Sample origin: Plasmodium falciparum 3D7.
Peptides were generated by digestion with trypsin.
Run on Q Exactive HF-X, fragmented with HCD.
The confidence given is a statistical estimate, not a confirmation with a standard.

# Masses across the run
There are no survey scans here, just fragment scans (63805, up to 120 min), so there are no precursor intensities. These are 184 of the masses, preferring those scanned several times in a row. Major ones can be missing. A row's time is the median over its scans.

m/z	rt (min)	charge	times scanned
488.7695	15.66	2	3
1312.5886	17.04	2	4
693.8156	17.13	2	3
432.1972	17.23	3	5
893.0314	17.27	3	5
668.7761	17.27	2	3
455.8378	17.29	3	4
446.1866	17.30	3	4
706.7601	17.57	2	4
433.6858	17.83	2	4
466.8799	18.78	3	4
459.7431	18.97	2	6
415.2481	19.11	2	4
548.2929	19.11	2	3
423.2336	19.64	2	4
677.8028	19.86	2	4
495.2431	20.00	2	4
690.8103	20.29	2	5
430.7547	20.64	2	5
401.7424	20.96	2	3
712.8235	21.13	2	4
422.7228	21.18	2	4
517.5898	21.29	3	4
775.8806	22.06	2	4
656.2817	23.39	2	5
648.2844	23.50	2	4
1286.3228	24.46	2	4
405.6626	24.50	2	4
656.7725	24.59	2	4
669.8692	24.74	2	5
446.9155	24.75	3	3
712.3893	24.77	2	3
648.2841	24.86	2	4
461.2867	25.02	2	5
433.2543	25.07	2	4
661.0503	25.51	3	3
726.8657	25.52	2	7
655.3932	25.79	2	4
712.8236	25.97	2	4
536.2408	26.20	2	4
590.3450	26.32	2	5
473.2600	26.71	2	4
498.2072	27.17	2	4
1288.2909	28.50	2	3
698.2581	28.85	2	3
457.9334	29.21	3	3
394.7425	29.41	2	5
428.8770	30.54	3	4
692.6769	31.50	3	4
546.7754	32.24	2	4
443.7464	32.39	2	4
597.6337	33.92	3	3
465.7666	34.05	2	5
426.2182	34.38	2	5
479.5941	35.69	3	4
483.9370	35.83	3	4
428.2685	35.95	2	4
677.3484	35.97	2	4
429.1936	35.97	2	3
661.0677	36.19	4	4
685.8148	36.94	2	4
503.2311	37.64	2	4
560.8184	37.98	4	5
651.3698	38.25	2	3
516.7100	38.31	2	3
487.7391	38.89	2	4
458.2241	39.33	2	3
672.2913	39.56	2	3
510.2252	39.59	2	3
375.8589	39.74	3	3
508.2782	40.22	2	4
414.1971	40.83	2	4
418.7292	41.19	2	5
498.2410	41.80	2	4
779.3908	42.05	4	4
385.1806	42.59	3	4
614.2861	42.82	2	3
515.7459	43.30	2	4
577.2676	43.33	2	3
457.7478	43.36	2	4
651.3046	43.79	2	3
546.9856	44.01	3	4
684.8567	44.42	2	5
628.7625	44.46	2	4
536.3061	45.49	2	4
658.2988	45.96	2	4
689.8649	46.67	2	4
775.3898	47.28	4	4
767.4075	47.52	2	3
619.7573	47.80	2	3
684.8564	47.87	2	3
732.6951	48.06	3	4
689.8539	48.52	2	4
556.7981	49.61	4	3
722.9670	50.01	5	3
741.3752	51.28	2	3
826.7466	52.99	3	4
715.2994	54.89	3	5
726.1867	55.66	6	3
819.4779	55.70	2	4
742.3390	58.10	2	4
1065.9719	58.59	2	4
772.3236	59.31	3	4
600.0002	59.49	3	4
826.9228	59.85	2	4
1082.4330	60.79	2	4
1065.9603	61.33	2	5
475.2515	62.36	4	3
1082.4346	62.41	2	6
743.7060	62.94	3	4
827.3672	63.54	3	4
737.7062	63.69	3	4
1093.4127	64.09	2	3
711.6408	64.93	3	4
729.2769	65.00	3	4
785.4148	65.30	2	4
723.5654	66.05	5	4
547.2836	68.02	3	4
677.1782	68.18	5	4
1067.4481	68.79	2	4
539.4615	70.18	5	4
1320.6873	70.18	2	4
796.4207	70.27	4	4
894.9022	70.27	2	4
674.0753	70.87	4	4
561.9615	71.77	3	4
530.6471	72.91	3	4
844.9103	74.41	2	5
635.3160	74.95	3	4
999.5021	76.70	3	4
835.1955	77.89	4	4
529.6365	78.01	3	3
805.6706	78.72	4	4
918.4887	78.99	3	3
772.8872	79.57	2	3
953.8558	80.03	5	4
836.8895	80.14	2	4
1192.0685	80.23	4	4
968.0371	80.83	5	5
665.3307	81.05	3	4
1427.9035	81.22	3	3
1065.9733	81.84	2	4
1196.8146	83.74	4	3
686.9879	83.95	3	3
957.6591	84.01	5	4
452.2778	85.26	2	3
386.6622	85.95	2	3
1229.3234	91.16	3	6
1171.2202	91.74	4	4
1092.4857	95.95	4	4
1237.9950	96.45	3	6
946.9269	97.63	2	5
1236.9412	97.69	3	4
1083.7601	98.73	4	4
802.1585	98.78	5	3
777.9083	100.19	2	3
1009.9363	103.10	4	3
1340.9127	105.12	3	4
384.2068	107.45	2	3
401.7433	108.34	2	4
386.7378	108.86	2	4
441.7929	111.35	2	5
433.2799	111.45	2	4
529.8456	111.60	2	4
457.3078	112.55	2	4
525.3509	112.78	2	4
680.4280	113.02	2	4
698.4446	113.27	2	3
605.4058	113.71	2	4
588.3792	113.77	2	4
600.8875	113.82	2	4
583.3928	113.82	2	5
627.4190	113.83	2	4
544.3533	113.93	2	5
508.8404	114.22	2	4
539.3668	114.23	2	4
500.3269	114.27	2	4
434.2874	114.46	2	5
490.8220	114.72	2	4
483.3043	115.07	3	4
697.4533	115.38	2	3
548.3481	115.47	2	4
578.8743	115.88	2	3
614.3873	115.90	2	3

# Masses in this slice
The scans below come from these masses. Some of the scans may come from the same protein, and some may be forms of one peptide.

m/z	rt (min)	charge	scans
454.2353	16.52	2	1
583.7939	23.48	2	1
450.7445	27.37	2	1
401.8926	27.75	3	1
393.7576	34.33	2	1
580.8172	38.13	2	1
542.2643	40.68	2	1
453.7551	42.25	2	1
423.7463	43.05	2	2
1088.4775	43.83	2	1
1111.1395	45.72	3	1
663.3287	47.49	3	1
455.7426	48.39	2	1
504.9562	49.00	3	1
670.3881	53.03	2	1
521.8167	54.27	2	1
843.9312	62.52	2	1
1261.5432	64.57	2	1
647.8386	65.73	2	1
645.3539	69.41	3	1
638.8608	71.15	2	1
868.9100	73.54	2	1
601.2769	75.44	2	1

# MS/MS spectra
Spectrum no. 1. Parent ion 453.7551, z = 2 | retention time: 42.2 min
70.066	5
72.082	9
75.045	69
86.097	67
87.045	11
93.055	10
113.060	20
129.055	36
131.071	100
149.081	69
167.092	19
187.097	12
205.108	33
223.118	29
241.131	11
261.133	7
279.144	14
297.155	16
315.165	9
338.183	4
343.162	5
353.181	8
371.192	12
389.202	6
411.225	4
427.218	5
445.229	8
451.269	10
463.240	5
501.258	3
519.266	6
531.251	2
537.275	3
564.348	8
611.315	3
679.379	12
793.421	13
ID: INDILYR (high)
Source protein: Eukaryotic translation initiation factor 3 subunit D (PF3D7_1007900, Q8IJW4)
Ions assigned: 86.097 imm L/I, 315.165 a(3), 338.183 y(2), 343.162 b(3), 451.269 y(3), 564.348 y(4), 679.379 y(5), 793.421 y(6)

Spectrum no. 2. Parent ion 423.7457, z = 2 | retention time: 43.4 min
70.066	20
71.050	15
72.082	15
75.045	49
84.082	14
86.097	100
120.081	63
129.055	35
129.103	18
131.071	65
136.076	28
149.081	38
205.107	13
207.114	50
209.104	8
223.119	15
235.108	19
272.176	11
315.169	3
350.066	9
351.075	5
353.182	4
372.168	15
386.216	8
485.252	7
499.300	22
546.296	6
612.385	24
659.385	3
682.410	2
ID: SFIINPR (high)
Source protein: Triose or hexose phosphate/phosphate translocator, putative (PF3D7_1218400, Q8I5M4)
Ions assigned: 70.066 imm P, 86.097 imm L/I, 120.081 imm F, 207.114 a(2), 235.108 b(2), 272.176 y(2), 386.216 y(3), 499.300 y(4), 612.385 y(5)

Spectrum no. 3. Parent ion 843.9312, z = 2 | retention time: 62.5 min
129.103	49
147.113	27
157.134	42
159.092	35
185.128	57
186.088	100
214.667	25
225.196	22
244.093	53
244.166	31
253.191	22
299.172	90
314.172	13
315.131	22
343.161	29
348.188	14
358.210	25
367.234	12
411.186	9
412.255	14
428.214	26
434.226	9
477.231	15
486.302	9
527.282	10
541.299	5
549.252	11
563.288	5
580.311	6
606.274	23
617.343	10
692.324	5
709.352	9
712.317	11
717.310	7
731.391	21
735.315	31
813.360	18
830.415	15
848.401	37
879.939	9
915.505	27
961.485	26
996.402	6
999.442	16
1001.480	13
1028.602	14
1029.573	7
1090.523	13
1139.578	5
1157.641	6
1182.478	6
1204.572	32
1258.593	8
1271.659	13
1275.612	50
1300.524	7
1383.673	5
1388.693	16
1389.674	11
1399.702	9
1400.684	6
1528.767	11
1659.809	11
ID: ANLLANEIIEEENSK (high)
Source protein: Uncharacterized protein (PF3D7_0204200, Q8I665)
Ions assigned: 129.103 y(1)-H2O, 147.113 y(1), 186.088 b(2), 299.172 b(3), 315.131 int. ANE, 348.188 y(3), 412.255 b(4), 477.231 y(4), 580.311 b(6)-NH3, 606.274 y(5), 709.352 b(7)-NH3, 717.310 y(6)-H2O, 735.315 y(6), 848.401 y(7), 961.485 y(8), 1090.523 y(9), 1204.572 y(10), 1275.612 y(11), 1388.693 y(12)
Probable second peptide in the scan: LAENVNEVMEQNELALNMKNPK, 3+, precursor 843.42. Ions: 185.128 b(2), 244.166 y(2), 314.172 b(3), 358.210 y(3), 428.214 b(4), 486.302 y(4), 527.282 b(5), 617.343 y(5), 731.391 y(6), 915.505 y(8), 1157.641 y(10)

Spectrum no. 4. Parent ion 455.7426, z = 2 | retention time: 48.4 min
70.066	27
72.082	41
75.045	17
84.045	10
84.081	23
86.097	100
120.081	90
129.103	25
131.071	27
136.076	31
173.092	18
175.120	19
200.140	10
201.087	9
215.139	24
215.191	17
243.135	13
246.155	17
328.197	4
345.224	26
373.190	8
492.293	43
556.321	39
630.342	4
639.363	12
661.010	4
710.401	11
ID: EAAFFVAR (high)
Source protein: SNARE protein (PF3D7_0910600, Q8I346)
Ions assigned: 72.082 imm V, 84.045 imm E-H2O, 120.081 imm F, 173.092 a(2), 175.120 y(1), 201.087 b(2), 246.155 y(2), 328.197 y(3)-NH3, 345.224 y(3), 492.293 y(4), 639.363 y(5), 710.401 y(6)

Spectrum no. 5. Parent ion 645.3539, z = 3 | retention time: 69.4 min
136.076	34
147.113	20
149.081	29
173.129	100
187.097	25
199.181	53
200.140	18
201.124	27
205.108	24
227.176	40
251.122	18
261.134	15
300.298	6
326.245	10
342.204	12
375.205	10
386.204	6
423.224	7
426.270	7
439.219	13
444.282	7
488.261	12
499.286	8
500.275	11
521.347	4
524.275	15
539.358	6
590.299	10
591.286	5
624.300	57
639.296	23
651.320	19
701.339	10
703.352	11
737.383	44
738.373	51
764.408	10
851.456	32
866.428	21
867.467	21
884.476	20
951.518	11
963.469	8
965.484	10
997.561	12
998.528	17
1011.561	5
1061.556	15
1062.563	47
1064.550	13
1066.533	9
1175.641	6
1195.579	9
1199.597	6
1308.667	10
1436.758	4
ID: SIPSIKLEDTIIGQYEK (high)
Source protein: Bifunctional glucose-6-phosphate 1-dehydrogenase/6-phosphogluconolactonase (GluPho, Q8IKU0)
Ions assigned: 136.076 imm Y, 147.113 y(1), 173.129 a(2), 201.124 b(2), 426.270 int. PSIK, 439.219 y(3), 539.358 int. PSIKL, 624.300 y(5), 737.383 y(6), 867.467 y(15)^2+, 951.518 y(8), 1066.533 y(9), 1195.579 y(10), 1308.667 y(11), 1436.758 y(12)

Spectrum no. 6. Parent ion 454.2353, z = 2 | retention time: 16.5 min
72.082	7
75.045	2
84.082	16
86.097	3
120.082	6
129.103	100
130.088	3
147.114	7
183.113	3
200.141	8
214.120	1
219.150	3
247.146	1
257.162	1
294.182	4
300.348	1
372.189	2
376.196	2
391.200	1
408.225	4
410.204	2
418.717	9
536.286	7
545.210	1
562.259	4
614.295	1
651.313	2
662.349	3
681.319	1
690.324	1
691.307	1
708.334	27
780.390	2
ID: AKGDGANFK (high)
Source protein: Polyadenylate-binding protein 2, putative (PF3D7_0923900, Q8I2R8)
Ions assigned: 84.082 imm K-NH3, 120.082 imm F, 129.103 y(1)-H2O, 130.088 y(1)-NH3, 147.114 y(1), 183.113 b(2)-NH3, 200.141 b(2), 257.162 b(3), 294.182 y(2), 372.189 b(4), 391.200 y(3)-NH3, 408.225 y(3), 410.204 y(8)-NH3^2+, 418.717 y(8)^2+, 536.286 y(5), 614.295 b(7), 651.313 y(6), 690.324 y(7)-H2O, 691.307 y(7)-NH3, 708.334 y(7)

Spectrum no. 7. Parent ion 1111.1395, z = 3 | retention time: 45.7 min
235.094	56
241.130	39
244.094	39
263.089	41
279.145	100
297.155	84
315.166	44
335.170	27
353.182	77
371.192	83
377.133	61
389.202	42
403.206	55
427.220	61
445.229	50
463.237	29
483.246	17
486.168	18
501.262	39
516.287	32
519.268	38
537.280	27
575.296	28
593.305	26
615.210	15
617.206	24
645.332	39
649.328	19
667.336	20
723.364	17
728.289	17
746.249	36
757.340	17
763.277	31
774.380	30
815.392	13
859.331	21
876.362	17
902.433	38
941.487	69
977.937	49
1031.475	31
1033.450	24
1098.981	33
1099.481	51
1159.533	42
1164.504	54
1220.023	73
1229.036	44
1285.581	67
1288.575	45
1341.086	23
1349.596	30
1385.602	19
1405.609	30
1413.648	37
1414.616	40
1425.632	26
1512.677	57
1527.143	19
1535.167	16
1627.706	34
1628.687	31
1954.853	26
ID: MMNEGAEIQMNQGGNVDSHEQEQEEINNR (high)
Source protein: Polyadenylate-binding protein 2, putative (PF3D7_0923900, Q8I2R8)
Ions assigned: 235.094 a(2), 244.094 int. NE, 263.089 b(2), 353.182 int. EIQ-H2O, 371.192 int. EIQ, 377.133 b(3), 403.206 y(3), 516.287 y(4), 617.206 b(6)-NH3, 645.332 y(5), 746.249 b(7)-NH3, 757.340 y(6)-NH3, 763.277 b(7), 774.380 y(6), 859.331 b(8)-NH3, 876.362 b(8), 902.433 y(7), 977.937 y(17)^2+, 1031.475 y(8), 1033.450 y(18)-NH3^2+, 1098.981 y(19)^2+, 1099.481 y(19)^2+ isotope, 1159.533 y(9), 1164.504 y(20)^2+, 1220.023 y(21)-NH3^2+, 1288.575 y(10), 1341.086 y(23)-NH3^2+, 1349.596 y(23)^2+, 1425.632 y(11), 1512.677 y(12), 1535.167 y(27)^2+, 1627.706 y(13), 1954.853 y(17)

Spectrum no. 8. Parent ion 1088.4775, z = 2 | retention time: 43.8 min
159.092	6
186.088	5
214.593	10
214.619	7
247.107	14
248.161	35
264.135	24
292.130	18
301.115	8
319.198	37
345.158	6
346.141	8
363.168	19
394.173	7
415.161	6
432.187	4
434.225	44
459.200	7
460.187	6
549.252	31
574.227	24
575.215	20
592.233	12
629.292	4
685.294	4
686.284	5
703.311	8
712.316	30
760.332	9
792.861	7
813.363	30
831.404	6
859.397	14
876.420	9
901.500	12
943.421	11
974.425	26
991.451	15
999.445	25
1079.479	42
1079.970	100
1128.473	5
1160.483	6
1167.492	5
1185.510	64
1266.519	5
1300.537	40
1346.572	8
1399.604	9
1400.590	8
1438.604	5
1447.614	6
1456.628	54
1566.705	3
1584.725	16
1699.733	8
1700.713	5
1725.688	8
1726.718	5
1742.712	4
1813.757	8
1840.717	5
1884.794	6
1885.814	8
ID: QYANDKGVDGEWTYDDATK (medium)
Ions assigned: 159.092 imm W, 186.088 int. AN, 248.161 y(2), 264.135 a(2), 292.130 b(2), 301.115 int. AND, 319.198 y(3), 345.158 b(3)-H2O, 346.141 b(3)-NH3, 363.168 b(3), 434.225 y(4), 459.200 b(4)-H2O, 460.187 b(4)-NH3, 549.252 y(5), 574.227 b(5)-H2O, 575.215 b(5)-NH3, 592.233 b(5), 703.311 b(6)-NH3, 712.316 y(6), 760.332 b(7)-NH3, 792.861 y(14)^2+, 813.363 y(7), 859.397 b(8)-NH3, 876.420 b(8), 974.425 b(9)-NH3, 991.451 b(9), 999.445 y(8), 1079.479 precursor-H2O^2+, 1079.970 precursor-NH3^2+, 1160.483 b(11)-NH3, 1167.492 y(10)-H2O, 1185.510 y(10), 1300.537 y(11), 1346.572 b(12)-NH3, 1399.604 y(12), 1438.604 y(13)-H2O, 1447.614 b(13)-NH3, 1456.628 y(13), 1566.705 y(14)-H2O, 1584.725 y(14), 1699.733 y(15), 1725.688 b(15)-NH3, 1840.717 b(16)-NH3

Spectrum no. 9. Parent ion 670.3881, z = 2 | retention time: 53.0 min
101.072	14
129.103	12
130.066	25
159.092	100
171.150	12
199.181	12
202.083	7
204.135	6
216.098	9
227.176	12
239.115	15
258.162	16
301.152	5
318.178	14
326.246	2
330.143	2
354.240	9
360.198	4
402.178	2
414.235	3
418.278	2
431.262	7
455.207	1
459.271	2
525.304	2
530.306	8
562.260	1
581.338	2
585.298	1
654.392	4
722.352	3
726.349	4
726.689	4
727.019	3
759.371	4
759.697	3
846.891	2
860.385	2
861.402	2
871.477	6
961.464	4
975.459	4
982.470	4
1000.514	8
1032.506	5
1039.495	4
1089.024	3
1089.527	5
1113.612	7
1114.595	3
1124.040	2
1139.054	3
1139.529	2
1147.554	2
ID: ILIENNIAVGQR (fairly high)
Source protein: RNA cytidine acetyltransferase (PF3D7_1020700, Q8IJJ5)
Ions assigned: 101.072 imm Q, 199.181 a(2), 227.176 b(2), 360.198 y(3), 459.271 y(4), 530.306 y(5), 871.477 y(8), 1000.514 y(9), 1113.612 y(10)

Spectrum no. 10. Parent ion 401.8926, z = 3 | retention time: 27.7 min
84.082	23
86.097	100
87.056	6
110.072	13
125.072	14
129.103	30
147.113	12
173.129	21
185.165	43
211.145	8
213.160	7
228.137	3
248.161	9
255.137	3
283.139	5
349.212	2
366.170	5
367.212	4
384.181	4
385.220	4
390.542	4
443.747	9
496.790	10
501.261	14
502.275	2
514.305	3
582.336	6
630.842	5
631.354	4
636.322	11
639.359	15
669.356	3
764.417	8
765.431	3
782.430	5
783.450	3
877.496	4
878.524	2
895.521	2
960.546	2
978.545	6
ID: NPPLLFHHTK (high)
Source protein: Eukaryotic translation initiation factor 3 subunit D (PF3D7_1007900, Q8IJW4)
Ions assigned: 84.082 imm K-NH3, 86.097 imm L/I, 87.056 a(1), 110.072 imm H, 129.103 y(1)-H2O, 147.113 y(1), 211.145 int. PL, 248.161 y(2), 367.212 y(3)-H2O, 385.220 y(3), 496.790 y(8)^2+, 669.356 y(5), 764.417 y(6)-H2O, 782.430 y(6), 877.496 y(7)-H2O, 895.521 y(7)

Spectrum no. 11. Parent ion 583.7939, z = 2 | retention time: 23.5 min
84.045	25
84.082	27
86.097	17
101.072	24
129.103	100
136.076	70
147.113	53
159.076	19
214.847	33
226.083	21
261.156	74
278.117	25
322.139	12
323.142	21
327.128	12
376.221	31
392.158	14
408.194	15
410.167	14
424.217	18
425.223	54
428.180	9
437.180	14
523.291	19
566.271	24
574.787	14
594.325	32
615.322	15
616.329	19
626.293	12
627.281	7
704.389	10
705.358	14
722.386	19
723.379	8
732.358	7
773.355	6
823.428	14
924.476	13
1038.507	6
ID: QNTTQAFTQK (high)
Source protein: Eukaryotic translation initiation factor 3 subunit D (PF3D7_1007900, Q8IJW4)
Ions assigned: 84.045 imm Q-NH3, 84.082 imm K-NH3, 101.072 a(1), 129.103 y(1)-H2O, 147.113 y(1), 226.083 b(2)-NH3, 327.128 b(3)-NH3, 376.221 y(3), 428.180 b(4)-NH3, 523.291 y(4), 574.787 precursor-H2O^2+, 594.325 y(5), 626.293 b(6)-H2O, 627.281 b(6)-NH3, 705.358 y(6)-NH3, 722.386 y(6), 773.355 b(7)-H2O, 823.428 y(7), 924.476 y(8), 1038.507 y(9)

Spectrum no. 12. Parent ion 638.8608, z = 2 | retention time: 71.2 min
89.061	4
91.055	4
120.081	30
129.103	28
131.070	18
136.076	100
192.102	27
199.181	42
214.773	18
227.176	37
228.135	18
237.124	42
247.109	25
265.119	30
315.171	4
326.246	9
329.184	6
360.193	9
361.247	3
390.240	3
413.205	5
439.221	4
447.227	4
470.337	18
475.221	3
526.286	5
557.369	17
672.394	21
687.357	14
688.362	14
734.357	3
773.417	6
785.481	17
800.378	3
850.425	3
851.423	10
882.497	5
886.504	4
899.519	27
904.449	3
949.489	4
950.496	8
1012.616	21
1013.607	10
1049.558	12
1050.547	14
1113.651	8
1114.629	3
ID: YTLNLDSPLLK (high)
Source protein: EMP1-trafficking protein (PF3D7_1002100, Q8IK15)
Ions assigned: 129.103 y(1)-H2O, 136.076 imm Y, 199.181 int. LL-CO, 227.176 int. LL, 228.135 int. LN, 237.124 a(2), 247.109 b(2)-H2O, 265.119 b(2), 329.184 int. TLN, 360.193 b(3)-H2O, 413.205 int. LDSP, 470.337 y(4), 475.221 b(4)-NH3, 557.369 y(5), 672.394 y(6), 785.481 y(7), 882.497 y(8)-NH3, 899.519 y(8), 904.449 b(8), 1012.616 y(9), 1113.651 y(10)

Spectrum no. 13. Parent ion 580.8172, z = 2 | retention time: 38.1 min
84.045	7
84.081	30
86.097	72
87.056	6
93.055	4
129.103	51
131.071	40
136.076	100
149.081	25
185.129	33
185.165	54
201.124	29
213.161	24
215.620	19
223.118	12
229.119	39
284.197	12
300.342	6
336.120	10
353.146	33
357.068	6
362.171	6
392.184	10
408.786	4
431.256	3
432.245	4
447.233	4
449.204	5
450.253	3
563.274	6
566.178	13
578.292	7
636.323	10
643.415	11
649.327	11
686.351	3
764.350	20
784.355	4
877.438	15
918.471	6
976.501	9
ID: AIVIDAGSTGTR (fairly high)
Source protein: Nucleoside-diphosphatase, putative (PF3D7_1322000, Q8IE96)
Ions assigned: 86.097 imm L/I, 185.129 b(2), 284.197 b(3), 578.292 y(6), 649.327 y(7), 764.350 y(8), 877.438 y(9), 976.501 y(10)

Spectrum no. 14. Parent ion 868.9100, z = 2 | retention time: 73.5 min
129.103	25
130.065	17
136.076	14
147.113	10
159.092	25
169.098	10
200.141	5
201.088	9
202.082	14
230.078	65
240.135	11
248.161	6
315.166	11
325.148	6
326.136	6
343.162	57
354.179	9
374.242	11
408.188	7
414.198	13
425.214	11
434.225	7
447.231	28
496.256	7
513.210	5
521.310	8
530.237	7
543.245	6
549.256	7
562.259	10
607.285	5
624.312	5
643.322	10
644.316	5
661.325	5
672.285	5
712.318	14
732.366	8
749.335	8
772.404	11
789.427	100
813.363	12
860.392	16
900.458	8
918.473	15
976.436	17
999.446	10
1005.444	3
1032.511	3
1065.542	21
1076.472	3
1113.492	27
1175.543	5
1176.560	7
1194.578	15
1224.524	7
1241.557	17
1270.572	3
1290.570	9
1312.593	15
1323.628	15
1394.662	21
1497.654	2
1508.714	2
ID: NDIAEEFEPGNFNIK (high)
Source protein: Eukaryotic translation initiation factor 3 subunit D (PF3D7_1007900, Q8IJW4)
Ions assigned: 129.103 y(1)-H2O, 147.113 y(1), 201.088 int. AE, 202.082 a(2), 230.078 b(2), 315.166 a(3), 325.148 b(3)-H2O, 326.136 b(3)-NH3, 343.162 b(3), 374.242 y(3), 414.198 b(4), 521.310 y(4), 530.237 int. PGNFN, 543.245 b(5), 643.322 int. PGNFNI, 672.285 b(6), 772.404 y(7)-NH3, 789.427 y(7), 860.392 precursor-NH3^2+, 900.458 y(8)-H2O, 918.473 y(8), 1065.542 y(9), 1176.560 y(10)-H2O, 1194.578 y(10), 1323.628 y(11), 1394.662 y(12)

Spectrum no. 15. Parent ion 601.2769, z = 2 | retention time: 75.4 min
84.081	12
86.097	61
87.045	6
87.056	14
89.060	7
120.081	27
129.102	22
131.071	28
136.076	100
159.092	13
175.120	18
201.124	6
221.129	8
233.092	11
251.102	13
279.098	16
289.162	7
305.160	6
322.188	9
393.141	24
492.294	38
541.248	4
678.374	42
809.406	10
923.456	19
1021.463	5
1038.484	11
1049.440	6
ID: YDNMWGIFR (high)
Source protein: Eukaryotic translation initiation factor 3 subunit D (PF3D7_1007900, Q8IJW4)
Ions assigned: 86.097 imm L/I, 87.056 imm N, 120.081 imm F, 136.076 imm Y, 159.092 imm W, 175.120 y(1), 251.102 a(2), 279.098 b(2), 305.160 y(2)-NH3, 322.188 y(2), 393.141 b(3), 492.294 y(4), 678.374 y(5), 923.456 y(7), 1021.463 y(8)-NH3, 1038.484 y(8)

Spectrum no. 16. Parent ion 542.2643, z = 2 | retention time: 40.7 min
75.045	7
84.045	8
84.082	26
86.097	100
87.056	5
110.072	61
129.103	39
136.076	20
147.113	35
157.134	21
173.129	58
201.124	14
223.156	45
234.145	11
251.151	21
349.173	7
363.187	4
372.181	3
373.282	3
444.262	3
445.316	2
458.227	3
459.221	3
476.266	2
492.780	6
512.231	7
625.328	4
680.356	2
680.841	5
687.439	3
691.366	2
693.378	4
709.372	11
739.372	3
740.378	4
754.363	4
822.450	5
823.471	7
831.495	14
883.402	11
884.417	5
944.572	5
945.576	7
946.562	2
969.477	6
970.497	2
ID: SIEEIYDSK (high)
Source protein: Bifunctional glucose-6-phosphate 1-dehydrogenase/6-phosphogluconolactonase (GluPho, Q8IKU0)
Ions assigned: 84.045 imm E-H2O, 84.082 imm K-NH3, 86.097 imm L/I, 129.103 y(1)-H2O, 136.076 imm Y, 147.113 y(1), 173.129 a(2), 201.124 b(2), 234.145 y(2), 349.173 y(3), 512.231 y(4), 754.363 y(6), 883.402 y(7)

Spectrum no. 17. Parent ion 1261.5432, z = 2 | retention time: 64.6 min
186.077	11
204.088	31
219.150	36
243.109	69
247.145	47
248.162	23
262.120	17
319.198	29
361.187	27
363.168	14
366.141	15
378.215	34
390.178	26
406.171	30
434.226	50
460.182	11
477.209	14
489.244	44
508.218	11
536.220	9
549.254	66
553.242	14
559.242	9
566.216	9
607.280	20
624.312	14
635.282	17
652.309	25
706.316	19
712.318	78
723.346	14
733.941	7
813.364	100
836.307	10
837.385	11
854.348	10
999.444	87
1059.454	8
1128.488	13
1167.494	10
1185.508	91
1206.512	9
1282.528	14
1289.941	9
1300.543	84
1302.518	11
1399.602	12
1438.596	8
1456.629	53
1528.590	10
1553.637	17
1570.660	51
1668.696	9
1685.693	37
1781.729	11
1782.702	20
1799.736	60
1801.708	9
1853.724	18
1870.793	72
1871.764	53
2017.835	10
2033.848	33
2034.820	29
ID: VFNQYANDNGVDGEWTYDDATK (medium)
Ions assigned: 219.150 a(2), 243.109 int. NQ, 247.145 b(2), 248.162 y(2), 262.120 int. FN, 319.198 y(3), 361.187 b(3), 363.168 int. QYA, 390.178 int. FNQ, 406.171 int. NQY, 434.226 y(4), 477.209 int. NQYA, 489.244 b(4), 549.254 y(5), 553.242 int. FNQY, 624.312 a(5), 635.282 b(5)-NH3, 652.309 b(5), 706.316 b(6)-NH3, 712.318 y(6), 723.346 b(6), 813.364 y(7), 837.385 b(7), 999.444 y(8), 1128.488 y(9), 1167.494 y(10)-H2O, 1185.508 y(10), 1282.528 y(11)-H2O, 1300.543 y(11), 1399.602 y(12), 1456.629 y(13), 1553.637 y(14)-NH3, 1570.660 y(14), 1685.693 y(15), 1781.729 y(16)-H2O, 1782.702 y(16)-NH3, 1799.736 y(16), 2033.848 y(18)

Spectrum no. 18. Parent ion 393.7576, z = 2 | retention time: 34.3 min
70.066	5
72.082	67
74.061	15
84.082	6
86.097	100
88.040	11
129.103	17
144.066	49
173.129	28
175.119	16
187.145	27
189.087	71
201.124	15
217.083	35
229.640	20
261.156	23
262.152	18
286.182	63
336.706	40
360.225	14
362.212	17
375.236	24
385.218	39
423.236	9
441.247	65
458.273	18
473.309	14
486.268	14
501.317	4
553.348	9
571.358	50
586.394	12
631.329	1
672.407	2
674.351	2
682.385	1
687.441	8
ID: VTILVNK (high)
Source protein: Polyadenylate-binding protein 2, putative (PF3D7_0923900, Q8I2R8)
Ions assigned: 72.082 imm V, 74.061 imm T, 84.082 imm K-NH3, 86.097 imm L/I, 129.103 y(1)-H2O, 173.129 a(2), 201.124 b(2), 261.156 y(2), 360.225 y(3), 473.309 y(4), 586.394 y(5), 687.441 y(6)

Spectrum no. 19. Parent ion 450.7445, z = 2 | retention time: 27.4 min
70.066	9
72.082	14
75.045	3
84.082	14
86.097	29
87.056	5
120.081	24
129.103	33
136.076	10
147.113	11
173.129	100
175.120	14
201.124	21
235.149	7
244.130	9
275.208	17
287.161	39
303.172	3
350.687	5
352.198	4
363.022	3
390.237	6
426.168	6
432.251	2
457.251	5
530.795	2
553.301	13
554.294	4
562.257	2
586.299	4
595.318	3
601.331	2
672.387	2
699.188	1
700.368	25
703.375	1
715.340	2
ID: SLFYDKK (high)
Source protein: Eukaryotic translation initiation factor 3 subunit D (PF3D7_1007900, Q8IJW4)
Ions assigned: 84.082 imm K-NH3, 86.097 imm L/I, 120.081 imm F, 129.103 y(1)-H2O, 136.076 imm Y, 147.113 y(1), 173.129 a(2), 201.124 b(2), 244.130 int. DK, 275.208 y(2), 350.687 y(5)^2+, 390.237 y(3), 426.168 int. FYD, 553.301 y(4), 700.368 y(5)

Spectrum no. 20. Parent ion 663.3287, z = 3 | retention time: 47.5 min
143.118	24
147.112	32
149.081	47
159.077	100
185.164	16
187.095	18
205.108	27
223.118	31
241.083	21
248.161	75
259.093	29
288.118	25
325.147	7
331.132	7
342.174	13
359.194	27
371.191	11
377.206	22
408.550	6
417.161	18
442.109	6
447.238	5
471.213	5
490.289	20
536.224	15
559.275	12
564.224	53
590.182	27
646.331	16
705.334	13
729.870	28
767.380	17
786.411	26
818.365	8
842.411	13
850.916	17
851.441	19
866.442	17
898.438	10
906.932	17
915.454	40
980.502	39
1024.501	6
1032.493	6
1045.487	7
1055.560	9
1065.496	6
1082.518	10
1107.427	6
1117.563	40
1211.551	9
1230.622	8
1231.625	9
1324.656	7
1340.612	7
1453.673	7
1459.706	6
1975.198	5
ID: SAEEINNLHNVNYLETK (high)
Source protein: Bifunctional glucose-6-phosphate 1-dehydrogenase/6-phosphogluconolactonase (GluPho, Q8IKU0)
Ions assigned: 147.112 y(1), 159.077 b(2), 241.083 int. EE-H2O, 248.161 y(2), 259.093 int. EE, 288.118 b(3), 359.194 y(3)-H2O, 377.206 y(3), 417.161 b(4), 490.289 y(4), 729.870 y(12)^2+, 786.411 y(13)^2+, 842.411 y(14)-NH3^2+, 906.932 y(15)-NH3^2+, 915.454 y(15)^2+, 980.502 y(8), 1117.563 y(9)

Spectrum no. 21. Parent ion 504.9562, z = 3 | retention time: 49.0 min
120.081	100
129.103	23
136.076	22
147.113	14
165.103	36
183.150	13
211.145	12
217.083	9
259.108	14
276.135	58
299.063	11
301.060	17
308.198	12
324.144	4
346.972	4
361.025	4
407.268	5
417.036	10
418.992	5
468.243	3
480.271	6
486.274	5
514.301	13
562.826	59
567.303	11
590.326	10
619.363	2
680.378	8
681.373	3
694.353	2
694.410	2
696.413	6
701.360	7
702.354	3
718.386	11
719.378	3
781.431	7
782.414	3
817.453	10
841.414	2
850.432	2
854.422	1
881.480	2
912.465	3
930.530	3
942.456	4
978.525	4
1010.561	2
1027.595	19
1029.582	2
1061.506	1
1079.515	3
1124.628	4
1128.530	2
ID: FQIPPLVQSNNKK (high)
Source protein: Eukaryotic translation initiation factor 3 subunit D (PF3D7_1007900, Q8IJW4)
Ions assigned: 120.081 imm F, 129.103 y(1)-H2O, 147.113 y(1), 183.150 int. IP-CO, 211.145 int. IP, 259.108 b(2)-NH3, 276.135 b(2), 308.198 int. IPP, 407.268 int. PPLV, 486.274 b(4), 514.301 y(9)^2+, 562.826 y(10)^2+, 590.326 y(5), 619.363 y(11)^2+, 696.413 b(6), 701.360 y(6)-NH3, 718.386 y(6), 817.453 y(7), 930.530 y(8), 1010.561 b(9), 1027.595 y(9), 1124.628 b(10)

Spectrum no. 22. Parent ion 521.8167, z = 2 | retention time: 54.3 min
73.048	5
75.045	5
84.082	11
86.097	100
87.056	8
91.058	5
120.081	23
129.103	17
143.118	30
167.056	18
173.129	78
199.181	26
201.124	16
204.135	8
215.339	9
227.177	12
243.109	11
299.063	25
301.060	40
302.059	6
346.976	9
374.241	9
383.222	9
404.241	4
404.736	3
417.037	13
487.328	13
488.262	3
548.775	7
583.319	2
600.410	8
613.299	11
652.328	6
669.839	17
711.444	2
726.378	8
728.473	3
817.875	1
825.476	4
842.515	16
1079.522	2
ID: SINQLINIK (high)
Source protein: SUMO-activating enzyme subunit 1 (PF3D7_1144500, Q8IHS2)
Ions assigned: 84.082 imm K-NH3, 86.097 imm L/I, 87.056 imm N, 129.103 y(1)-H2O, 173.129 a(2), 199.181 int. LI-CO, 201.124 b(2), 227.177 int. LI, 243.109 int. NQ, 374.241 y(3), 487.328 y(4), 600.410 y(5), 711.444 y(6)-NH3, 728.473 y(6), 842.515 y(7)

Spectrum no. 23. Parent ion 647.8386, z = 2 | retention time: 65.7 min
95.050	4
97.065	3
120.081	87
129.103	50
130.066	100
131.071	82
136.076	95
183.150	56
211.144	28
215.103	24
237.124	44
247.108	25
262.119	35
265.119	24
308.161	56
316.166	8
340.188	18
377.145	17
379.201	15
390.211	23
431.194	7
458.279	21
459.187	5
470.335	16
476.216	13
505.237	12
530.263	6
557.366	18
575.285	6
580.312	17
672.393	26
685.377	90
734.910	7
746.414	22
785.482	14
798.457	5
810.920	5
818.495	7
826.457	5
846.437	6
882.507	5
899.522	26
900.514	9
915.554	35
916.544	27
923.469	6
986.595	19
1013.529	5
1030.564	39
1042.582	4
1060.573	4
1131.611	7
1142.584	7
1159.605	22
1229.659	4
ID: YTMNLDSPLLK (high)
Source protein: EMP1-trafficking protein (PF3D7_1002100, Q8IK15)
Ions assigned: 129.103 y(1)-H2O, 136.076 imm Y, 237.124 a(2), 247.108 b(2)-H2O, 265.119 b(2), 470.335 y(4), 557.366 y(5), 672.393 y(6), 785.482 y(7), 899.522 y(8), 1013.529 y(9)-NH3, 1030.564 y(9), 1131.611 y(10)
Probable second peptide in the scan: VDFNVPIENGIIKDTNR, 3+, precursor 648.68. Ions: 215.103 b(2), 390.211 y(3), 476.216 b(4), 505.237 y(4), 575.285 b(5), 746.414 y(6), 1159.605 y(10)

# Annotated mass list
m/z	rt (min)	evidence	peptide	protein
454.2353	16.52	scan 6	AKGDGANFK	Polyadenylate-binding protein 2, putative (Q8I2R8)
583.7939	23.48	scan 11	QNTTQAFTQK	Eukaryotic translation initiation factor 3 subunit D (Q8IJW4)
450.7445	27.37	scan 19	SLFYDKK	Eukaryotic translation initiation factor 3 subunit D (Q8IJW4)
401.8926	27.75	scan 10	NPPLLFHHTK	Eukaryotic translation initiation factor 3 subunit D (Q8IJW4)
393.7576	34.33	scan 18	VTILVNK	Polyadenylate-binding protein 2, putative (Q8I2R8)
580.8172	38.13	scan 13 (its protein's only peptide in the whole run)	AIVIDAGSTGTR	Nucleoside-diphosphatase, putative (Q8IE96) (rests on one peptide)
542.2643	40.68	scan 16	SIEEIYDSK	GluPho
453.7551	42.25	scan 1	INDILYR	Eukaryotic translation initiation factor 3 subunit D (Q8IJW4)
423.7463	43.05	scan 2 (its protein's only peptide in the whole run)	SFIINPR	Triose or hexose phosphate/phosphate translocator, putative (Q8I5M4) (rests on one peptide)
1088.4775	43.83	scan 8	QYANDKGVDGEWTYDDATK (uncertain)	-
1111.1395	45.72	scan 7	MMNEGAEIQMNQGGNVDSHEQEQEEINNR	Polyadenylate-binding protein 2, putative (Q8I2R8)
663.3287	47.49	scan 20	SAEEINNLHNVNYLETK	GluPho
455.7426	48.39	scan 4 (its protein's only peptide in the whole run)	EAAFFVAR	SNARE protein (Q8I346) (rests on one peptide)
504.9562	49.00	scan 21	FQIPPLVQSNNKK	Eukaryotic translation initiation factor 3 subunit D (Q8IJW4)
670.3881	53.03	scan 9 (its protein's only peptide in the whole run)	ILIENNIAVGQR	RNA cytidine acetyltransferase (Q8IJJ5) (rests on one peptide)
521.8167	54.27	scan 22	SINQLINIK	SUMO-activating enzyme subunit 1 (Q8IHS2)
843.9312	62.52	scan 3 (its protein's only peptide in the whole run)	ANLLANEIIEEENSK	Uncharacterized protein (Q8I665) (rests on one peptide)
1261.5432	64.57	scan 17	VFNQYANDNGVDGEWTYDDATK (uncertain)	-
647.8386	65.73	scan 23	YTMNLDSPLLK	EMP1-trafficking protein (Q8IK15)
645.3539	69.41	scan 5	SIPSIKLEDTIIGQYEK	GluPho
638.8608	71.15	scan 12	YTLNLDSPLLK	EMP1-trafficking protein (Q8IK15)
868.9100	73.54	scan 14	NDIAEEFEPGNFNIK	Eukaryotic translation initiation factor 3 subunit D (Q8IJW4)
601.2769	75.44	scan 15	YDNMWGIFR	Eukaryotic translation initiation factor 3 subunit D (Q8IJW4)

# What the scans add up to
- Scans 1, 10, 11, 14, 15, 19 and 21: 7 peptides of Eukaryotic translation initiation factor 3 subunit D (PF3D7_1007900, Q8IJW4). These scans cover residues 105-114, 195-201, 209-218, 347-361, 365-371, 375-387 and 500-508 of its 543 residues.
- Scans 5, 16 and 20: 3 peptides of Bifunctional glucose-6-phosphate 1-dehydrogenase/6-phosphogluconolactonase (GluPho, Q8IKU0). These scans cover residues 9-25, 315-323 and 671-687 of its 910 residues.
- Scans 6, 7 and 18: 3 peptides of Polyadenylate-binding protein 2, putative (PF3D7_0923900, Q8I2R8). These scans cover residues 14-22, 43-71 and 100-106 of its 202 residues.
- Scans 12 and 23: 2 peptides of EMP1-trafficking protein (PF3D7_1002100, Q8IK15). These scans cover residues 243-253 and 531-541 of its 631 residues.